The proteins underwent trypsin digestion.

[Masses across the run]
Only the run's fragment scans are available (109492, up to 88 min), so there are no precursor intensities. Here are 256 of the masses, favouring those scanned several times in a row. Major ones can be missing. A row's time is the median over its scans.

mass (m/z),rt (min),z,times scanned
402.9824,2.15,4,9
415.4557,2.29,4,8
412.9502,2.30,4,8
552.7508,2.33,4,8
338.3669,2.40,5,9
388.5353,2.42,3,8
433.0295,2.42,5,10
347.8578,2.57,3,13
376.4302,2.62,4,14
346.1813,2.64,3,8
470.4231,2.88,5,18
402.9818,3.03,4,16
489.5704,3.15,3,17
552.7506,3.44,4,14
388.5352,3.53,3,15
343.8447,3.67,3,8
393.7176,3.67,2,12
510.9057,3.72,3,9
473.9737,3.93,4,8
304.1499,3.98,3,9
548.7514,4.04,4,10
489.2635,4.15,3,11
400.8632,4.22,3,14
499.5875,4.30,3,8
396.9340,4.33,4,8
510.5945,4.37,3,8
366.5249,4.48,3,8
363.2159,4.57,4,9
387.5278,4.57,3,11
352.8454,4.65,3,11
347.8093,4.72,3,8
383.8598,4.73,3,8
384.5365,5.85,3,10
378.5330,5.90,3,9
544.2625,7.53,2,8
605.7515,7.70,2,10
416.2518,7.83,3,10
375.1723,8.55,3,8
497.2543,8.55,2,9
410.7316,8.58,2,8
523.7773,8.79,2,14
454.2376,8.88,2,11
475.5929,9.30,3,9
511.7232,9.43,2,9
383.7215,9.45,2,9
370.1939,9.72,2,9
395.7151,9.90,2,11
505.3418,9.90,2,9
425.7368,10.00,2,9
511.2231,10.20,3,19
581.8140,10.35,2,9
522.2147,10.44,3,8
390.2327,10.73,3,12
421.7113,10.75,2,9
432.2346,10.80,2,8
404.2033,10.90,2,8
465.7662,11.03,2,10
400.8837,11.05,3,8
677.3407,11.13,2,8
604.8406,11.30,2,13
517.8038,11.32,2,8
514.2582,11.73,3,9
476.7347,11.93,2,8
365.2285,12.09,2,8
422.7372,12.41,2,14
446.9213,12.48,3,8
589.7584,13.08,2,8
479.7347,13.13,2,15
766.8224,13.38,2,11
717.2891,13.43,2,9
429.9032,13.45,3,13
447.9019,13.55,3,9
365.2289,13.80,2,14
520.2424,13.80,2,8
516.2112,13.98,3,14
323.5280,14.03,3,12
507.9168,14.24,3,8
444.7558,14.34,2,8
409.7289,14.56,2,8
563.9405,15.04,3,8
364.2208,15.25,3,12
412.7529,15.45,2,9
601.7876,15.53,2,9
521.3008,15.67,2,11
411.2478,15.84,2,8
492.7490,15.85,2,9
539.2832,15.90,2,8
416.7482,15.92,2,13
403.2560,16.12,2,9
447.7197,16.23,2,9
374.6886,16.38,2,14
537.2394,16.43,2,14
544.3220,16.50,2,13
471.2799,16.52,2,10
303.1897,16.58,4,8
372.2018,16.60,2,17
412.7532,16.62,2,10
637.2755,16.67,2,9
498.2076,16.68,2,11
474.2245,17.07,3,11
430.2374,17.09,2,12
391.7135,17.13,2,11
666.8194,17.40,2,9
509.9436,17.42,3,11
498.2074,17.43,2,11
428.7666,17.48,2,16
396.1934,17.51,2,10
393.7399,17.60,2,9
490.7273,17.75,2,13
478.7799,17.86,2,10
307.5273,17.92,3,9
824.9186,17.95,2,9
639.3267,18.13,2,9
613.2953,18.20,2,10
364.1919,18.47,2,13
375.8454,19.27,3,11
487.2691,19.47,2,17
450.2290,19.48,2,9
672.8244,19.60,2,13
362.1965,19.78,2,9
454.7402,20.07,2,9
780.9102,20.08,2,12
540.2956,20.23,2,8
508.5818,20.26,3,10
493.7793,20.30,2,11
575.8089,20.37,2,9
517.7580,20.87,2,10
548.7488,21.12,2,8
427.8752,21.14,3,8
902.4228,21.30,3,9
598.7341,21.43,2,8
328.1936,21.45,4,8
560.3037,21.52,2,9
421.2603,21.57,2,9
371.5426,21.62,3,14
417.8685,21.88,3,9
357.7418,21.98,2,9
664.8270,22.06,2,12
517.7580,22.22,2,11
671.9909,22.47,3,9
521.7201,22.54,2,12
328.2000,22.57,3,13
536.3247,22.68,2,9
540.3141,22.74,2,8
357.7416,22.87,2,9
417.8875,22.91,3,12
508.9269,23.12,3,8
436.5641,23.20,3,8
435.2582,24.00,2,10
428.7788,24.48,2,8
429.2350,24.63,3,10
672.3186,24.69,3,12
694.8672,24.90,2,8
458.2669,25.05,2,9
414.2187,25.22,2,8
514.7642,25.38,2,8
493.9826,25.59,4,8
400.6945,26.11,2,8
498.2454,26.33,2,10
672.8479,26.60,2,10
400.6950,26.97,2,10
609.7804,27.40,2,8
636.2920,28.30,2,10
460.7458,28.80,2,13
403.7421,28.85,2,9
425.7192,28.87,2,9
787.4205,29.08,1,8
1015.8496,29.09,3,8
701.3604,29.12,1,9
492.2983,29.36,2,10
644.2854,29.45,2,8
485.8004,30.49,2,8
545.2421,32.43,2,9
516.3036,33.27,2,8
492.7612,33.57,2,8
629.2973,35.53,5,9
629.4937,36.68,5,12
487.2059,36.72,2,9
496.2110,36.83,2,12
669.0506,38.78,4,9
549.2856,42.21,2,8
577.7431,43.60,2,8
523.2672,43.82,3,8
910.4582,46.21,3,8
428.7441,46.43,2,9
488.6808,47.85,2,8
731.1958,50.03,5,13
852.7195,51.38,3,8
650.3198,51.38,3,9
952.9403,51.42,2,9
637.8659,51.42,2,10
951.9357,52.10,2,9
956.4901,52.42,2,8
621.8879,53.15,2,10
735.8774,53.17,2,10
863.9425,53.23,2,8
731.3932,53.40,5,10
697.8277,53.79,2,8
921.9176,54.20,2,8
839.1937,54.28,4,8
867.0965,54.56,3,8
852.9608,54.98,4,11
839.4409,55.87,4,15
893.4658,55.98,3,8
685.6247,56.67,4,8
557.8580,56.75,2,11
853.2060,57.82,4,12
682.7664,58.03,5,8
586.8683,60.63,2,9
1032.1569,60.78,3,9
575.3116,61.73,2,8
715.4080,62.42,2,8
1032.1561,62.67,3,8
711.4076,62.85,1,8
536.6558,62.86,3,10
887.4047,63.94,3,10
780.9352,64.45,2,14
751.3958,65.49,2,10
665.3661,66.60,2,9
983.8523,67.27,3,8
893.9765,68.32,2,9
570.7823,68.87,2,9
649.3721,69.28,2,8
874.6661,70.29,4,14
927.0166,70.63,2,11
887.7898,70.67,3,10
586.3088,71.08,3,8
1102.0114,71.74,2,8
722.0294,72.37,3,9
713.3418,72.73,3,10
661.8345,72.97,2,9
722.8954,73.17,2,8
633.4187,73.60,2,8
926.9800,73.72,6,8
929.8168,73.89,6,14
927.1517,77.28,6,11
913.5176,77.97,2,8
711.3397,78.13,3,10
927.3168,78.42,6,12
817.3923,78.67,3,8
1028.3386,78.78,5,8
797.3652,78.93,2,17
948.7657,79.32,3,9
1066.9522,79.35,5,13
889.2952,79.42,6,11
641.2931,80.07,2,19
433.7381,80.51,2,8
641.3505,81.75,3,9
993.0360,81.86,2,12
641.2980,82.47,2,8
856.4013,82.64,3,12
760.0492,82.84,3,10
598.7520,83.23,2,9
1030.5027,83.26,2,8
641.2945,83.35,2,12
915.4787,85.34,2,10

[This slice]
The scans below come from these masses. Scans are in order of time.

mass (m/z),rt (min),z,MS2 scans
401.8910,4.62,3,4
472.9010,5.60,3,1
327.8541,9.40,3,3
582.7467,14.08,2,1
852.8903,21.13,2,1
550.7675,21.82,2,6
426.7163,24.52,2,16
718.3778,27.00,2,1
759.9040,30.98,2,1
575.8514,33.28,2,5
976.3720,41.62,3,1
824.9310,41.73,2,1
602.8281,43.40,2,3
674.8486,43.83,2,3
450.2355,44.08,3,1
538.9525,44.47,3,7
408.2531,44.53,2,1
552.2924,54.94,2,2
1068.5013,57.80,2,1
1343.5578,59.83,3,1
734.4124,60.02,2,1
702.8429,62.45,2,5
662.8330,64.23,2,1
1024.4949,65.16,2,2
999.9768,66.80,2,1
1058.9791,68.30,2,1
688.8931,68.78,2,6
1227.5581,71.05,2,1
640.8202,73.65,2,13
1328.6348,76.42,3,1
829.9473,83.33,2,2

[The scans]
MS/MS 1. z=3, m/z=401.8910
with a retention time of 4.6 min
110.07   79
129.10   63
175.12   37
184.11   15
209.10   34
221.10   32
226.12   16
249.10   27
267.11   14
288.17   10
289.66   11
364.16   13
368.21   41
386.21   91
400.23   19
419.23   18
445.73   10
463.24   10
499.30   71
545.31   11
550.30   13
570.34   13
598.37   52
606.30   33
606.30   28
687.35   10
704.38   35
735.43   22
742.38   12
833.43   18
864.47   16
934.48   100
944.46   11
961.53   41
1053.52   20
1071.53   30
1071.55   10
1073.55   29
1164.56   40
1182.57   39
Peak labels:
y1: 175.12
y3: 386.21
y4: 499.30
y5: 598.37
y6: 735.43
y6^2+: 368.21
y7: 864.47
y8: 961.53
y9^2+: 545.31
b5: 606.30
b6-18: 687.35
int PEH: 364.16
imm H: 110.07
Candidate peptides:
  NKPEHVLPNR	99%
Probably mixed in: EHTEERPFR (3+), giving b2 267.11, y5 704.38, y6 833.43, y7 934.48, y8 1071.53

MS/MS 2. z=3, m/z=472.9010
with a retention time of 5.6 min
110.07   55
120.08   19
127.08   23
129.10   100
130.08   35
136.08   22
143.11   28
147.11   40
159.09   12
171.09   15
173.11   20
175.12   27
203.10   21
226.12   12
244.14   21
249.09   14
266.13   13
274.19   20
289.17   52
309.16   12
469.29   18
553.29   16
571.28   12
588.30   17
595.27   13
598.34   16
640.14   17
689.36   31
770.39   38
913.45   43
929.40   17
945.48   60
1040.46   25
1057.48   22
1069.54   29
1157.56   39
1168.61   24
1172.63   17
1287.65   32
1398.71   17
Peak labels:
y1: 175.12
y2: 274.19
y6: 689.36
y8: 913.45
y10: 1069.54
y11: 1168.61
b2: 249.09
y5-17: 571.28
imm H: 110.07
Candidate peptides:
  TM[Oxidation]VGVSHTNAEVR	99%

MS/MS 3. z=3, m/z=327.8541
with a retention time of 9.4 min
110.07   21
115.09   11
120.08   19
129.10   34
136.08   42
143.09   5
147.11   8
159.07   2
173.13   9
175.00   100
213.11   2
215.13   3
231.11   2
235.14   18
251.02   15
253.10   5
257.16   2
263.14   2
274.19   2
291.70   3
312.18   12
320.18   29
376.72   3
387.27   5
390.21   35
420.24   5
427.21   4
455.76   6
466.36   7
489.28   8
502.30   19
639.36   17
Peak labels:
y2: 274.19
y3: 387.27
y4: 502.30
y5: 639.36
y5^2+: 320.18
y6^2+: 376.72
y7^2+: 420.24
y8^2+: 455.76
y2-17: 257.16
a2: 115.09
imm H: 110.07
Candidate peptides:
  AASLHDIVR	99%

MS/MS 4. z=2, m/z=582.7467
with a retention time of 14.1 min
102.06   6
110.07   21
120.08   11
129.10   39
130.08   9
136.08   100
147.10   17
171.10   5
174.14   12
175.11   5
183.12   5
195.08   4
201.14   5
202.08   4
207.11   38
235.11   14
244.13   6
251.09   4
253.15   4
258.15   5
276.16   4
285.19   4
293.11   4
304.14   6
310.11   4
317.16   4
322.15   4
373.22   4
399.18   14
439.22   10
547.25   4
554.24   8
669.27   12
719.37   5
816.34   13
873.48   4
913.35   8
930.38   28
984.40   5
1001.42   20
Peak labels:
y2: 276.16
y3: 439.22
y4: 554.24
y5: 669.27
y6: 816.34
y7: 930.38
y8: 1001.42
b2: 235.11
y2-18: 258.15
y7-17: 913.35
y8-17: 984.40
a2: 207.11
int YE: 293.11
imm E: 102.06
imm F: 120.08
imm Y: 136.08
Candidate peptides:
  YANFDDYEK	99%

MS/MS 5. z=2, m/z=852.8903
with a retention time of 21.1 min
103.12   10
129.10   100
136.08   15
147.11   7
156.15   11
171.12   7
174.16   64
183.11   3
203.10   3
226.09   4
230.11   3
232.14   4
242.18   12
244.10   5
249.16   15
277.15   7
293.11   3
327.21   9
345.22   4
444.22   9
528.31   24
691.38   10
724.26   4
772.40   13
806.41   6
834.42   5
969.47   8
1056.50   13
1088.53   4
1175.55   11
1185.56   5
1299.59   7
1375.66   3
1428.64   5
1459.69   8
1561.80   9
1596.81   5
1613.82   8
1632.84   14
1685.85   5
Peak labels:
y5: 528.31
y6: 691.38
y7: 806.41
y8: 969.47
y9: 1056.50
y11: 1299.59
y12: 1428.64
b2: 277.15
y1-18: 129.10
a2: 249.16
imm Y: 136.08
Candidate peptides:
  IYENESYDYPGNIK	99%

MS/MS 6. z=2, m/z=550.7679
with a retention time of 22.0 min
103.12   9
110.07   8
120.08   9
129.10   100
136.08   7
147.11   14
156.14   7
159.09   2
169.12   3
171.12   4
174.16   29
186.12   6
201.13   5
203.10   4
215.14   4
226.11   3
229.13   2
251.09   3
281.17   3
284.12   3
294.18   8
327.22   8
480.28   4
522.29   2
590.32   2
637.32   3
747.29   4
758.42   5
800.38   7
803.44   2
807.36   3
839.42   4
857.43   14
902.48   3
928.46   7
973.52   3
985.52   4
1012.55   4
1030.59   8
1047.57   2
Peak labels: nothing assigned
Candidate peptides: no reliable match

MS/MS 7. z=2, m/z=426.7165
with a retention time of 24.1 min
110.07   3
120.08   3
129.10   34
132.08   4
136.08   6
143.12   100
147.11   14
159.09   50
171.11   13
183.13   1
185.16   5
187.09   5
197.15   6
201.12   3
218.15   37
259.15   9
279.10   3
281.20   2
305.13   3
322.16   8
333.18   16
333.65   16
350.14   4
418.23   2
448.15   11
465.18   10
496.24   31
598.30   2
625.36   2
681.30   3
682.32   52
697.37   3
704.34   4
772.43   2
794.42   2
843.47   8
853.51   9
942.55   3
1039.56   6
Peak labels:
y1: 147.11
y2: 218.15
y3: 333.18
y4: 496.24
y5: 682.32
y1-18: 129.10
a2: 143.12
int YD: 279.10
int WYD: 465.18
imm Y: 136.08
imm W: 159.09
Candidate peptides:
  GLWYDAK	99%

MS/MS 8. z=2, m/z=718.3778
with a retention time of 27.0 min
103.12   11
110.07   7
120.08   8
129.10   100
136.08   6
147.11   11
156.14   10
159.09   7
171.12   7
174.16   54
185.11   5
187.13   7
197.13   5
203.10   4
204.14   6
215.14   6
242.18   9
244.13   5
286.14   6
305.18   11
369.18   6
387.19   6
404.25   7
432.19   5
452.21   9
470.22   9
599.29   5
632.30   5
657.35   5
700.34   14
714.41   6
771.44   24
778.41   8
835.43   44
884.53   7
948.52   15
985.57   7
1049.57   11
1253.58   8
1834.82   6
Peak labels:
y1: 147.11
y2: 204.14
y3: 305.18
y4: 404.25
y8: 778.41
y9: 835.43
y10: 948.52
y11: 1049.57
b3: 286.14
b4: 387.19
y1-18: 129.10
y9-64: 771.44
y11-64: 985.57
b4-18: 369.18
b5-18: 470.22
Candidate peptides:
  GDLTTIGGAM[Oxidation]VVTGK	99%

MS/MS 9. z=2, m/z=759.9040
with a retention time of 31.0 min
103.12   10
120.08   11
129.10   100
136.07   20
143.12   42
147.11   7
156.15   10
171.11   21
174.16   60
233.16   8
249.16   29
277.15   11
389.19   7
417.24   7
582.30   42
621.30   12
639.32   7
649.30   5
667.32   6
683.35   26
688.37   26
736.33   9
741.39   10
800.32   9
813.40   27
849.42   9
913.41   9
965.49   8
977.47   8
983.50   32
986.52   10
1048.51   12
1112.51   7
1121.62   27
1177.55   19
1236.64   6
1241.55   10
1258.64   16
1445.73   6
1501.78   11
Peak labels:
y8: 986.52
y11: 1258.64
y11-17^2+: 621.30
a2: 233.16
imm F: 120.08
Candidate peptides:
  FLSGQNENIIVER	55%
  anything else	45%

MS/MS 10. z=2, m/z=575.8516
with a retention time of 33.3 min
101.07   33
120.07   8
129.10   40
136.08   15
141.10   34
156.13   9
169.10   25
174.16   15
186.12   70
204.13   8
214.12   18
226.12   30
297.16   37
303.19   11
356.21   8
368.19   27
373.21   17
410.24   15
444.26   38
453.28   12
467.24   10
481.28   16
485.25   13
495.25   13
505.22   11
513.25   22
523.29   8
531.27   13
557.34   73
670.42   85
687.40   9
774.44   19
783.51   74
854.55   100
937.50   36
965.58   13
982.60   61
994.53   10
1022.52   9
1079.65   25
Peak labels:
y4: 444.26
y5: 557.34
y6: 670.42
y7: 783.51
y8: 854.55
y9: 982.60
y10: 1079.65
b2: 169.10
b3: 297.16
b4: 368.19
b5: 481.28
y9-17: 965.58
a2: 141.10
a5: 453.28
int PQ: 226.12
int PQAL: 410.24
imm Q: 101.07
Candidate peptides:
  APQALILAPTR	99%

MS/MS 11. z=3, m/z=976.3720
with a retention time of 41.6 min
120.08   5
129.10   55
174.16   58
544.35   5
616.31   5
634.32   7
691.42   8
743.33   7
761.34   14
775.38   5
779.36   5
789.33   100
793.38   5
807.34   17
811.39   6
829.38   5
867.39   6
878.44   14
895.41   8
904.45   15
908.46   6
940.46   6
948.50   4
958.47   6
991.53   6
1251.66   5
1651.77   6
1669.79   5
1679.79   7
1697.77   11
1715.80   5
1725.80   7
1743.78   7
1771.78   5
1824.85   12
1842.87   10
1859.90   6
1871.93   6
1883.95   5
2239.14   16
Peak labels: nothing assigned
Candidate peptides: no reliable match

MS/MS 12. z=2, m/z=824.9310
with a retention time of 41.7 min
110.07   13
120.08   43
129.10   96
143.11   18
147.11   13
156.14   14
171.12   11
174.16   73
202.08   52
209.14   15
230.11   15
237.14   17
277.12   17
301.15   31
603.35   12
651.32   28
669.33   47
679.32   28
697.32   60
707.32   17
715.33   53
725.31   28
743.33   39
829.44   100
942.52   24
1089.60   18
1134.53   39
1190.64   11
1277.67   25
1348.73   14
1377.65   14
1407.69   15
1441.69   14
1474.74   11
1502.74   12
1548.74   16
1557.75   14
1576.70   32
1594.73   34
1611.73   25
Peak labels:
y1: 147.11
y6: 603.35
y8: 829.44
y9: 942.52
y10: 1089.60
y11: 1190.64
y12: 1277.67
b2: 202.08
b3: 301.15
b15: 1502.74
y1-18: 129.10
imm F: 120.08
Candidate peptides:
  SNVASTFIPESALNAK	99%

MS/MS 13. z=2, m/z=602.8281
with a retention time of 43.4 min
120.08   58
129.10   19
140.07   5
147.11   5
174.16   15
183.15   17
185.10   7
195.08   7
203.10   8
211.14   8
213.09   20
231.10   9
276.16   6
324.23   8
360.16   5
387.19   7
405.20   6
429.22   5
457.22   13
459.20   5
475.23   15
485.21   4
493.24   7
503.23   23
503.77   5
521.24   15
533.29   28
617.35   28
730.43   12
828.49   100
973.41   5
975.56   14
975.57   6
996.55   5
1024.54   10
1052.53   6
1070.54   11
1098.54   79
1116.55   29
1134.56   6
Peak labels: nothing assigned
Candidate peptides: not identified

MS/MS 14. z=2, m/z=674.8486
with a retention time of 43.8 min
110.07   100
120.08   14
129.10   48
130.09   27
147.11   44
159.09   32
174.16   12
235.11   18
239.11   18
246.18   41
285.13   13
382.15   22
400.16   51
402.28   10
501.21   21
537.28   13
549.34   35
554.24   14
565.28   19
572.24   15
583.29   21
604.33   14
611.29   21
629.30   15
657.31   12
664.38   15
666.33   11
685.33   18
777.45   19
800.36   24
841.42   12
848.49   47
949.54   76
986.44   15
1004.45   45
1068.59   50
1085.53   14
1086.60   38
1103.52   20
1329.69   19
Peak labels:
y1: 147.11
y2: 246.18
y5: 549.34
y7: 777.45
y8: 848.49
y9: 949.54
y10: 1086.60
b3: 400.16
b4: 501.21
b5: 572.24
b6: 685.33
b7: 800.36
b9: 1004.45
b10: 1103.52
y1-18: 129.10
y1-17: 130.09
y10-18: 1068.59
b3-18: 382.15
b9-18: 986.44
a2: 235.11
prec-17^2+: 666.33
int HT: 239.11
int FH: 285.13
imm H: 110.07
imm F: 120.08
Candidate peptides:
  DFHTAIDFGVVK	99%

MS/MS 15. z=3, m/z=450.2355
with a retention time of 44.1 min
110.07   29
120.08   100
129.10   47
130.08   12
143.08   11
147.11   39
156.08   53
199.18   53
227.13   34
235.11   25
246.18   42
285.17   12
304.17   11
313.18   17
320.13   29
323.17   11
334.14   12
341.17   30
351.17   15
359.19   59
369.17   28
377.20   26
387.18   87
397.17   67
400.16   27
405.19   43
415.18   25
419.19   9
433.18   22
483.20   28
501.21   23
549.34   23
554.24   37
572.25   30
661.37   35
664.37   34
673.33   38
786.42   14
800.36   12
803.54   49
The same neutral mass as scan 14, in a different charge state and at about the same time. Recurring here: scan 14's b3, b4, b5, b7, y1, y2 and y5.
Peak labels:
y1: 147.11
y2: 246.18
y5: 549.34
y6: 664.37
b3: 400.16
b4: 501.21
b5: 572.25
b7: 800.36
y1-18: 129.10
y1-17: 130.08
b4-18: 483.20
b5-18: 554.24
a2: 235.11
int FGV: 304.17
int DFGV: 419.19
imm H: 110.07
imm F: 120.08
Candidate peptides:
  DFHTAIDFGVVK	99%

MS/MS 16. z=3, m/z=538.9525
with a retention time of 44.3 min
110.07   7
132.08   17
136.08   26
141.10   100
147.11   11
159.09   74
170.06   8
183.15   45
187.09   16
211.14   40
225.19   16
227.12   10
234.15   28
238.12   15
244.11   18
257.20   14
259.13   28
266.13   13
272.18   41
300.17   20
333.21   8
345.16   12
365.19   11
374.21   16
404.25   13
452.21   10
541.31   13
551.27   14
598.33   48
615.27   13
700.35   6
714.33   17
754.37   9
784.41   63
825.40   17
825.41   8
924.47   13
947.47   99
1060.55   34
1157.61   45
Peak labels:
y1: 147.11
y2: 234.15
y3: 333.21
y4: 404.25
y5: 541.31
y6: 598.33
y7: 784.41
y8: 947.47
y9: 1060.55
y10: 1157.61
b2: 300.17
a2: 272.18
int PL-28: 183.15
int PL: 211.14
int WG: 244.11
int GHA: 266.13
int WGT: 345.16
int GHAV: 365.19
int PLY: 374.21
int WGHA: 452.21
int PLYWGH: 754.37
imm H: 110.07
imm Y: 136.08
imm W: 159.09
Candidate peptides:
  IWGTPLYWGHAVSK	99%

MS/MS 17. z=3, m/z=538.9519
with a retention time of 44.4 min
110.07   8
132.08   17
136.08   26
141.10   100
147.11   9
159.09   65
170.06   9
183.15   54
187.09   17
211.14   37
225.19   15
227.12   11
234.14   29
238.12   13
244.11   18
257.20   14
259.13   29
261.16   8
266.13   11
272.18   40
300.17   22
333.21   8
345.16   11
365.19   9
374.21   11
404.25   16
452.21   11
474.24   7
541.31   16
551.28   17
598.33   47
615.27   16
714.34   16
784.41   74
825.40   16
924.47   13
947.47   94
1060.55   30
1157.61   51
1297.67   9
Same precursor as scan 16 and at about the same time. Shared peaks include scan 16's y3, y4, y5, y6, y7, y8, y9 and y10.
Peak labels:
y1: 147.11
y2: 234.14
y3: 333.21
y4: 404.25
y5: 541.31
y6: 598.33
y7: 784.41
y8: 947.47
y8^2+: 474.24
y9: 1060.55
y10: 1157.61
b2: 300.17
y12-18: 1297.67
a2: 272.18
int PL-28: 183.15
int PL: 211.14
int WG: 244.11
int GHA: 266.13
int WGT: 345.16
int GHAV: 365.19
int PLY: 374.21
imm H: 110.07
imm Y: 136.08
imm W: 159.09
Candidate peptides:
  IWGTPLYWGHAVSK	99%

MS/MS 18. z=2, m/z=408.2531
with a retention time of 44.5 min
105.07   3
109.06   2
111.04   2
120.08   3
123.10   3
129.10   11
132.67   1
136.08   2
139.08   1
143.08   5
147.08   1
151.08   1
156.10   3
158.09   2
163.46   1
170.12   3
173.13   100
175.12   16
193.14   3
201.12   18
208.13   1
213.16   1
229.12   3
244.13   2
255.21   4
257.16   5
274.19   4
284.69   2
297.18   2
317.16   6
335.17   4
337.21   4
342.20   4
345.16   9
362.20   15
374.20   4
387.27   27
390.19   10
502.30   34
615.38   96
Peak labels:
y1: 175.12
y2: 274.19
y3: 387.27
y4: 502.30
y5: 615.38
b2: 201.12
y1-17: 158.09
y2-17: 257.16
a2: 173.13
int LD: 229.12
int ILD: 342.20
Candidate peptides:
  SILDIVR	99%

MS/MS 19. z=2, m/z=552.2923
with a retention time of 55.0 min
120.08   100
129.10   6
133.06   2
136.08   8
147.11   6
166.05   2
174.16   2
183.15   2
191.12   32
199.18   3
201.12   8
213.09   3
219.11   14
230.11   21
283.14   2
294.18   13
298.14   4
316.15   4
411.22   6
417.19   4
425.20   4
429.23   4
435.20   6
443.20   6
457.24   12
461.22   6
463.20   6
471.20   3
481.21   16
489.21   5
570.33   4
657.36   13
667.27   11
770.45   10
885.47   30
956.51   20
Peak labels:
y1: 147.11
y3: 457.24
y4: 570.33
y5: 657.36
y6: 770.45
y7: 885.47
y8: 956.51
b2: 219.11
y1-18: 129.10
a2: 191.12
int LS: 201.12
int DLS-18: 298.14
int DLS: 316.15
int DLSL: 429.23
imm F: 120.08
imm Y: 136.08
Candidate peptides:
  FADLSLYFK	99%

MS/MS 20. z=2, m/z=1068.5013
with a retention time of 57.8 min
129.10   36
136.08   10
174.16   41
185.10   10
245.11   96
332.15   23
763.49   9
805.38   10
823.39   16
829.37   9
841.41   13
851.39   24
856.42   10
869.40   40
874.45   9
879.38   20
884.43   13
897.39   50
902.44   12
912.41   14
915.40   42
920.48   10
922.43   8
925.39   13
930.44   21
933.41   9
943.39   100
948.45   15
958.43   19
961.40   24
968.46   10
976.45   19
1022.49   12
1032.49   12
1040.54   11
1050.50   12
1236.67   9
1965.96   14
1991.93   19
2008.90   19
Peak labels:
y2: 245.11
y3: 332.15
b10: 829.37
imm Y: 136.08
Candidate peptides:
  GIEAAGGSADIYQVEETLSPE	60%
  anything else	40%

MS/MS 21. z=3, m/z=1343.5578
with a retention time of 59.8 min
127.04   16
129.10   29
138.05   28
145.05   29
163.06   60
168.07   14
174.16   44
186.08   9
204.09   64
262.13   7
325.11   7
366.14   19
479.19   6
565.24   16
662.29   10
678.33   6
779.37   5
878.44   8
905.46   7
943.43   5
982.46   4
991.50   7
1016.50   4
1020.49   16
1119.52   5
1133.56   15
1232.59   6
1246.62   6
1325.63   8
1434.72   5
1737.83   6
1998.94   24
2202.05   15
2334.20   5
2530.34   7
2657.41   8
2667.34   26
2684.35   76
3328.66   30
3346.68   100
Peak labels:
y5: 565.24
y6: 678.33
y8: 905.46
y9: 1020.49
y10: 1133.56
y16: 1737.83
b13: 1434.72
y1-18: 129.10
HexNAc fragment oxonium: 138.05
HexNAc-2H2O oxonium: 168.07
HexNAc-H2O oxonium: 186.08
HexNAc oxonium: 204.09
HexHexNAc oxonium: 366.14
Y0: 1998.94
Y1: 2202.05
Candidate peptides:
  NFTSDTSLIDNLLSDESK carrying about 2029 Da of N-glycan of unsettled composition, taking the precursor as the M+1 isotope peak	90%

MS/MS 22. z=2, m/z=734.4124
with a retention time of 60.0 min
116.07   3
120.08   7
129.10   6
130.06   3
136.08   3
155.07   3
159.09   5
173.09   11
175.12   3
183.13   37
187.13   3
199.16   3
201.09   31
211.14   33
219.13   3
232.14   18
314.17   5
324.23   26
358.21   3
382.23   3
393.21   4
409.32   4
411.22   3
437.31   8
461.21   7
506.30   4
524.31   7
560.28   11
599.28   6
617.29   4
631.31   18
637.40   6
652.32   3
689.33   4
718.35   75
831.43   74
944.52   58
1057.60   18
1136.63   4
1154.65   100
Peak labels:
y1: 175.12
y2: 232.14
y4: 461.21
y5: 560.28
y6: 631.31
y7: 718.35
y8: 831.43
y9: 944.52
y10: 1057.60
y11: 1154.65
b2: 201.09
b3: 314.17
b4: 411.22
b5: 524.31
y11-18: 1136.63
b4-18: 393.21
b5-18: 506.30
a2: 173.09
int LP: 211.14
int LPL: 324.23
int LPLL: 437.31
Candidate peptides:
  EALPLLLSAVNDGR	99%

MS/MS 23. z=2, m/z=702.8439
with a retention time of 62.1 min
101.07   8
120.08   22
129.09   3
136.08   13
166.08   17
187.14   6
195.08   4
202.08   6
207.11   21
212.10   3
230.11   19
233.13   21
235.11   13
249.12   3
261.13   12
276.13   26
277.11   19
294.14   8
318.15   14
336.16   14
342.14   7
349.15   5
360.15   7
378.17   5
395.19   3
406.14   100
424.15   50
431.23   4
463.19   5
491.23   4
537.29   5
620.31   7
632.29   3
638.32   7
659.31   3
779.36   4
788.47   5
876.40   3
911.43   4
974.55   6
Peak labels:
y1: 166.08
y2: 294.14
y3: 395.19
b2: 235.11
b3: 336.16
b8: 911.43
y2-17: 277.11
y3-17: 378.17
b3-18: 318.15
b4-18: 431.23
b6-18: 632.29
b7-18: 779.36
a2: 207.11
int NSF: 349.15
int NSFN: 463.19
imm Q: 101.07
imm Y: 136.08
Candidate peptides:
  AYTINSFNVTQF	99%

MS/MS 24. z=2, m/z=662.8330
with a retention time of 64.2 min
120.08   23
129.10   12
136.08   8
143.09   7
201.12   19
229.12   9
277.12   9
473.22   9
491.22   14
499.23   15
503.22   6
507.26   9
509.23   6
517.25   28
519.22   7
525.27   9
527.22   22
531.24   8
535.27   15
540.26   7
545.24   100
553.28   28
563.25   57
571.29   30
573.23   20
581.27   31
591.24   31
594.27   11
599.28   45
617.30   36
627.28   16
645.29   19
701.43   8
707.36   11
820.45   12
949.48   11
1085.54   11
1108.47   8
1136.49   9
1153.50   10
Peak labels:
y6: 594.27
y7: 707.36
y8: 820.45
y9: 949.48
b2: 229.12
y1-18: 129.10
y10-17^2+: 540.26
a2: 201.12
imm F: 120.08
Candidate peptides:
  DLFEILSTGSDK	90%

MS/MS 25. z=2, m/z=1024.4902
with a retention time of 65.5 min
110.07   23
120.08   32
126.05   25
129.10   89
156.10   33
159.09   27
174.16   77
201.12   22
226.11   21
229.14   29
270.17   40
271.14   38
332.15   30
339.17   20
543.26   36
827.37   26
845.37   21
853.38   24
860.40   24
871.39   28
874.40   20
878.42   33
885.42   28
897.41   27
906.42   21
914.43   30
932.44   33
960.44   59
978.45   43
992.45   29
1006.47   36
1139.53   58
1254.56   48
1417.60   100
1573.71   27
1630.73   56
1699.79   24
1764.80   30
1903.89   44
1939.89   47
Peak labels:
y8: 992.45
y9: 1139.53
y10: 1254.56
y11: 1417.60
y13: 1573.71
y14: 1630.73
a2: 129.10
imm F: 120.08
Candidate peptides:
  GVLFGGVYDFEETEESLR with an M+1 precursor	90%

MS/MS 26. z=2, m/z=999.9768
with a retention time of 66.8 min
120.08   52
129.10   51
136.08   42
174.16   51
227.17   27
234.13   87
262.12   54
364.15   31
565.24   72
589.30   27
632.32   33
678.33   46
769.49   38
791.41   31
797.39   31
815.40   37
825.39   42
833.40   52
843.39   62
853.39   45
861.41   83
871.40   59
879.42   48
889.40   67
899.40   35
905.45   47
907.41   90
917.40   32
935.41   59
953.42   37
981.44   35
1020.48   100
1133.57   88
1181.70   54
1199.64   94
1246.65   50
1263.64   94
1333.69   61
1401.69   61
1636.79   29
Peak labels:
y5: 565.24
y6: 678.33
y7: 791.41
y8: 905.45
y9: 1020.48
y10: 1133.57
y11: 1246.65
y12: 1333.69
b2: 262.12
b15: 1636.79
y1-18: 129.10
a2: 234.13
imm F: 120.08
Candidate peptides:
  NFTSDTSLIDNLLSDESK	99%

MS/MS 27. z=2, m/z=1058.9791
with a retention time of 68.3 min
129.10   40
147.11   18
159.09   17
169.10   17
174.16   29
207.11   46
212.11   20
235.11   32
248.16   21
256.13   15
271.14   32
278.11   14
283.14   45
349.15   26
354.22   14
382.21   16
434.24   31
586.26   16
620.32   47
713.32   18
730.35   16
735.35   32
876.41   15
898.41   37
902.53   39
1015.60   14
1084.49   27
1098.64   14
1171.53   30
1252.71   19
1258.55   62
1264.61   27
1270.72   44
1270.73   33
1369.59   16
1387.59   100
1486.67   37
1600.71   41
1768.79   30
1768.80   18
Peak labels:
y1: 147.11
y2: 248.16
y3: 434.24
y4: 620.32
y5: 735.35
y6: 898.41
y7: 1084.49
y8: 1171.53
y9: 1258.55
y10: 1387.59
y11: 1486.67
y12: 1600.71
y14: 1768.80
b2: 235.11
b3: 349.15
b7: 730.35
y1-18: 129.10
y10-18: 1369.59
b7-17: 713.32
a2: 207.11
int PA: 169.10
int YN: 278.11
int NPA: 283.14
int PANV: 382.21
imm W: 159.09
Candidate peptides:
  AYNPANVESSWYDWWTK	90%

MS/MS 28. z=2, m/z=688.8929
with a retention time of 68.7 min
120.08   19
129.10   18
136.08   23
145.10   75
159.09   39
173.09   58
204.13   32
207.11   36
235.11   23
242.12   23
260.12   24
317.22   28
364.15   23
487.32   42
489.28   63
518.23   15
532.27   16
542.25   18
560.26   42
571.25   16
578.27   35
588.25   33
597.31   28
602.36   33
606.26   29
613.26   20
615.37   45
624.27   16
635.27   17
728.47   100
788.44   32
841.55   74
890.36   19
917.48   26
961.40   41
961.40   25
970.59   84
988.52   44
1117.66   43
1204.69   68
Peak labels:
y2: 204.13
y3: 317.22
y5: 487.32
y7: 728.47
y8: 841.55
y9: 970.59
y10: 1117.66
y11: 1204.69
b2: 173.09
b3: 260.12
b5-18: 518.23
a2: 145.10
int SF-28: 207.11
int SF: 235.11
int SFE: 364.15
imm F: 120.08
Candidate peptides:
  TASFEIIQGLLGK	99%

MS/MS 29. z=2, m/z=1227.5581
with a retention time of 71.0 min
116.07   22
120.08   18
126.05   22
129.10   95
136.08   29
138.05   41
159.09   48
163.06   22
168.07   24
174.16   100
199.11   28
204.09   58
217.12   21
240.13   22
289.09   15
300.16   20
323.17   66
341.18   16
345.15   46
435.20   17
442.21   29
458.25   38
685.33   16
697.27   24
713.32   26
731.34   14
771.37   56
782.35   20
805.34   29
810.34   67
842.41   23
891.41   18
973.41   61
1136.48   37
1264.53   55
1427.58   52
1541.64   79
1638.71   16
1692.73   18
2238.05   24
Peak labels:
y1: 116.07
y2: 217.12
b5: 697.27
b6: 810.34
b7: 973.41
b8: 1136.48
b9: 1264.53
b10: 1427.58
b11: 1541.64
b12: 1638.71
y2-18: 199.11
y4-18: 442.21
b13-17: 1692.73
a6: 782.35
int PAA: 240.13
int PAAT: 341.18
int WGT: 345.15
imm Y: 136.08
Candidate peptides:
  EEDWHLYYQYNPAATIWGTP	99%

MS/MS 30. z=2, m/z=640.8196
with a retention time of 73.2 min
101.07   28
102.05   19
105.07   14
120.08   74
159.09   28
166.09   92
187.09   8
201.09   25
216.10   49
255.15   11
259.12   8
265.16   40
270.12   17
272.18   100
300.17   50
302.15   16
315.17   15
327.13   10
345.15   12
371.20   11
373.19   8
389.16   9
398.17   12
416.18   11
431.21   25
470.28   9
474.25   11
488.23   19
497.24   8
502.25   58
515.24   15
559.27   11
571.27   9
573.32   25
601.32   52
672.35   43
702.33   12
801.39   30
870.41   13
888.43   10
Peak labels:
y1: 166.09
y2: 265.16
b2: 300.17
b3: 431.21
b4: 502.25
b5: 601.32
b6: 672.35
b7: 801.39
b8: 888.43
b8-18: 870.41
a2: 272.18
a4: 474.25
a5: 573.32
int SQ: 216.10
int MAV: 302.15
int SQV: 315.17
int MAVA: 373.19
int AESQ: 416.18
imm Q: 101.07
imm F: 120.08
imm W: 159.09
Candidate peptides:
  WIMAVAESQVF	99%

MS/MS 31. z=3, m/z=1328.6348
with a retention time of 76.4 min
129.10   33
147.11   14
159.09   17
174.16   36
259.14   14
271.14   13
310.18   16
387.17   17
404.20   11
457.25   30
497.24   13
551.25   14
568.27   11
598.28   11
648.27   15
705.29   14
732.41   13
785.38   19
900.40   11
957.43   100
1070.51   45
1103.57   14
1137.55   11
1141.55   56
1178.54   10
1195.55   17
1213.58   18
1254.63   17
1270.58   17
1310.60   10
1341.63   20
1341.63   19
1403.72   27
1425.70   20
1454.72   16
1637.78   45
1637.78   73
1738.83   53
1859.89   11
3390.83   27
Peak labels:
y1: 147.11
y2: 310.18
y3: 457.25
y6: 785.38
y7: 900.40
y8: 957.43
y9: 1070.51
y10: 1141.55
y11: 1254.63
y13: 1425.70
y15: 1637.78
y16: 1738.83
b3: 404.20
b11: 1213.58
b12: 1270.58
b13: 1341.63
b14: 1454.72
b18: 1859.89
y1-18: 129.10
b3-17: 387.17
b5-18: 648.27
b6-18: 705.29
b11-18: 1195.55
int PDGNL: 497.24
int PDGNLA: 568.27
imm W: 159.09
Candidate peptides:
  QFQFDGPPPQAGAIYANGWSITPDGNLAIGDNDVFYK	99%

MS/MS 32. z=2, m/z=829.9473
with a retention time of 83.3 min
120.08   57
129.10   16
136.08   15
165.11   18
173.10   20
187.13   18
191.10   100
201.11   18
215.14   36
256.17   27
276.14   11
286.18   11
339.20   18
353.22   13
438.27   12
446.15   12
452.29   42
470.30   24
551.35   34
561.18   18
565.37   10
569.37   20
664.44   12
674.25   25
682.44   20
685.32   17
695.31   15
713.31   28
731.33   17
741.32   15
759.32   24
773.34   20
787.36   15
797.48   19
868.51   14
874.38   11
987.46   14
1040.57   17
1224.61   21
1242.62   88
Peak labels:
y2: 191.10
b3: 256.17
b5: 470.30
b6: 569.37
b7: 682.44
b8: 797.48
b9: 868.51
b11: 1040.57
b13: 1242.62
y3-18: 286.18
b5-18: 452.29
b6-18: 551.35
b7-18: 664.44
b13-18: 1224.61
a2: 129.10
int LT: 215.14
Candidate peptides:
  VGVLTVLDAGDSDILTA	99%

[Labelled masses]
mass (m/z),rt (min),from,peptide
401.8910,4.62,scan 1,NKPEHVLPNR
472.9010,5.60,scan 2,TM[Oxidation]VGVSHTNAEVR
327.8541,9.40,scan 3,AASLHDIVR
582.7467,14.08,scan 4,YANFDDYEK
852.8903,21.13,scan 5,IYENESYDYPGNIK
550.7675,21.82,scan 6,unknown
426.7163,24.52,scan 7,GLWYDAK
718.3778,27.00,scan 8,GDLTTIGGAM[Oxidation]VVTGK
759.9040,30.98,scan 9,FLSGQNENIIVER (uncertain)
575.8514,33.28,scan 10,APQALILAPTR
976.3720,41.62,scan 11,unknown
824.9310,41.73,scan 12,SNVASTFIPESALNAK
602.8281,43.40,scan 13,unknown
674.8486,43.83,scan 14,DFHTAIDFGVVK
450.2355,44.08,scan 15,DFHTAIDFGVVK
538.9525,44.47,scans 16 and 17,IWGTPLYWGHAVSK
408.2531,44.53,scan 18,SILDIVR
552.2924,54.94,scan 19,FADLSLYFK
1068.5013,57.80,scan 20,GIEAAGGSADIYQVEETLSPE (uncertain)
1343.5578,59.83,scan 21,"NFTSDTSLIDNLLSDESK, glycosylated (about 2029 Da of glycan, composition uncertain), taking the precursor as the M+1 isotope peak"
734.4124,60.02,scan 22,EALPLLLSAVNDGR
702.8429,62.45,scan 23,AYTINSFNVTQF
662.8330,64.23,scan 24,DLFEILSTGSDK
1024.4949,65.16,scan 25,GVLFGGVYDFEETEESLR with an M+1 precursor
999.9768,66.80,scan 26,NFTSDTSLIDNLLSDESK
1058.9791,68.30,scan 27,AYNPANVESSWYDWWTK
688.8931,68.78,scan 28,TASFEIIQGLLGK
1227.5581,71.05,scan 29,EEDWHLYYQYNPAATIWGTP
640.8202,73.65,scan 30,WIMAVAESQVF
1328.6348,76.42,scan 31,QFQFDGPPPQAGAIYANGWSITPDGNLAIGDNDVFYK
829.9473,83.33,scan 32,VGVLTVLDAGDSDILTA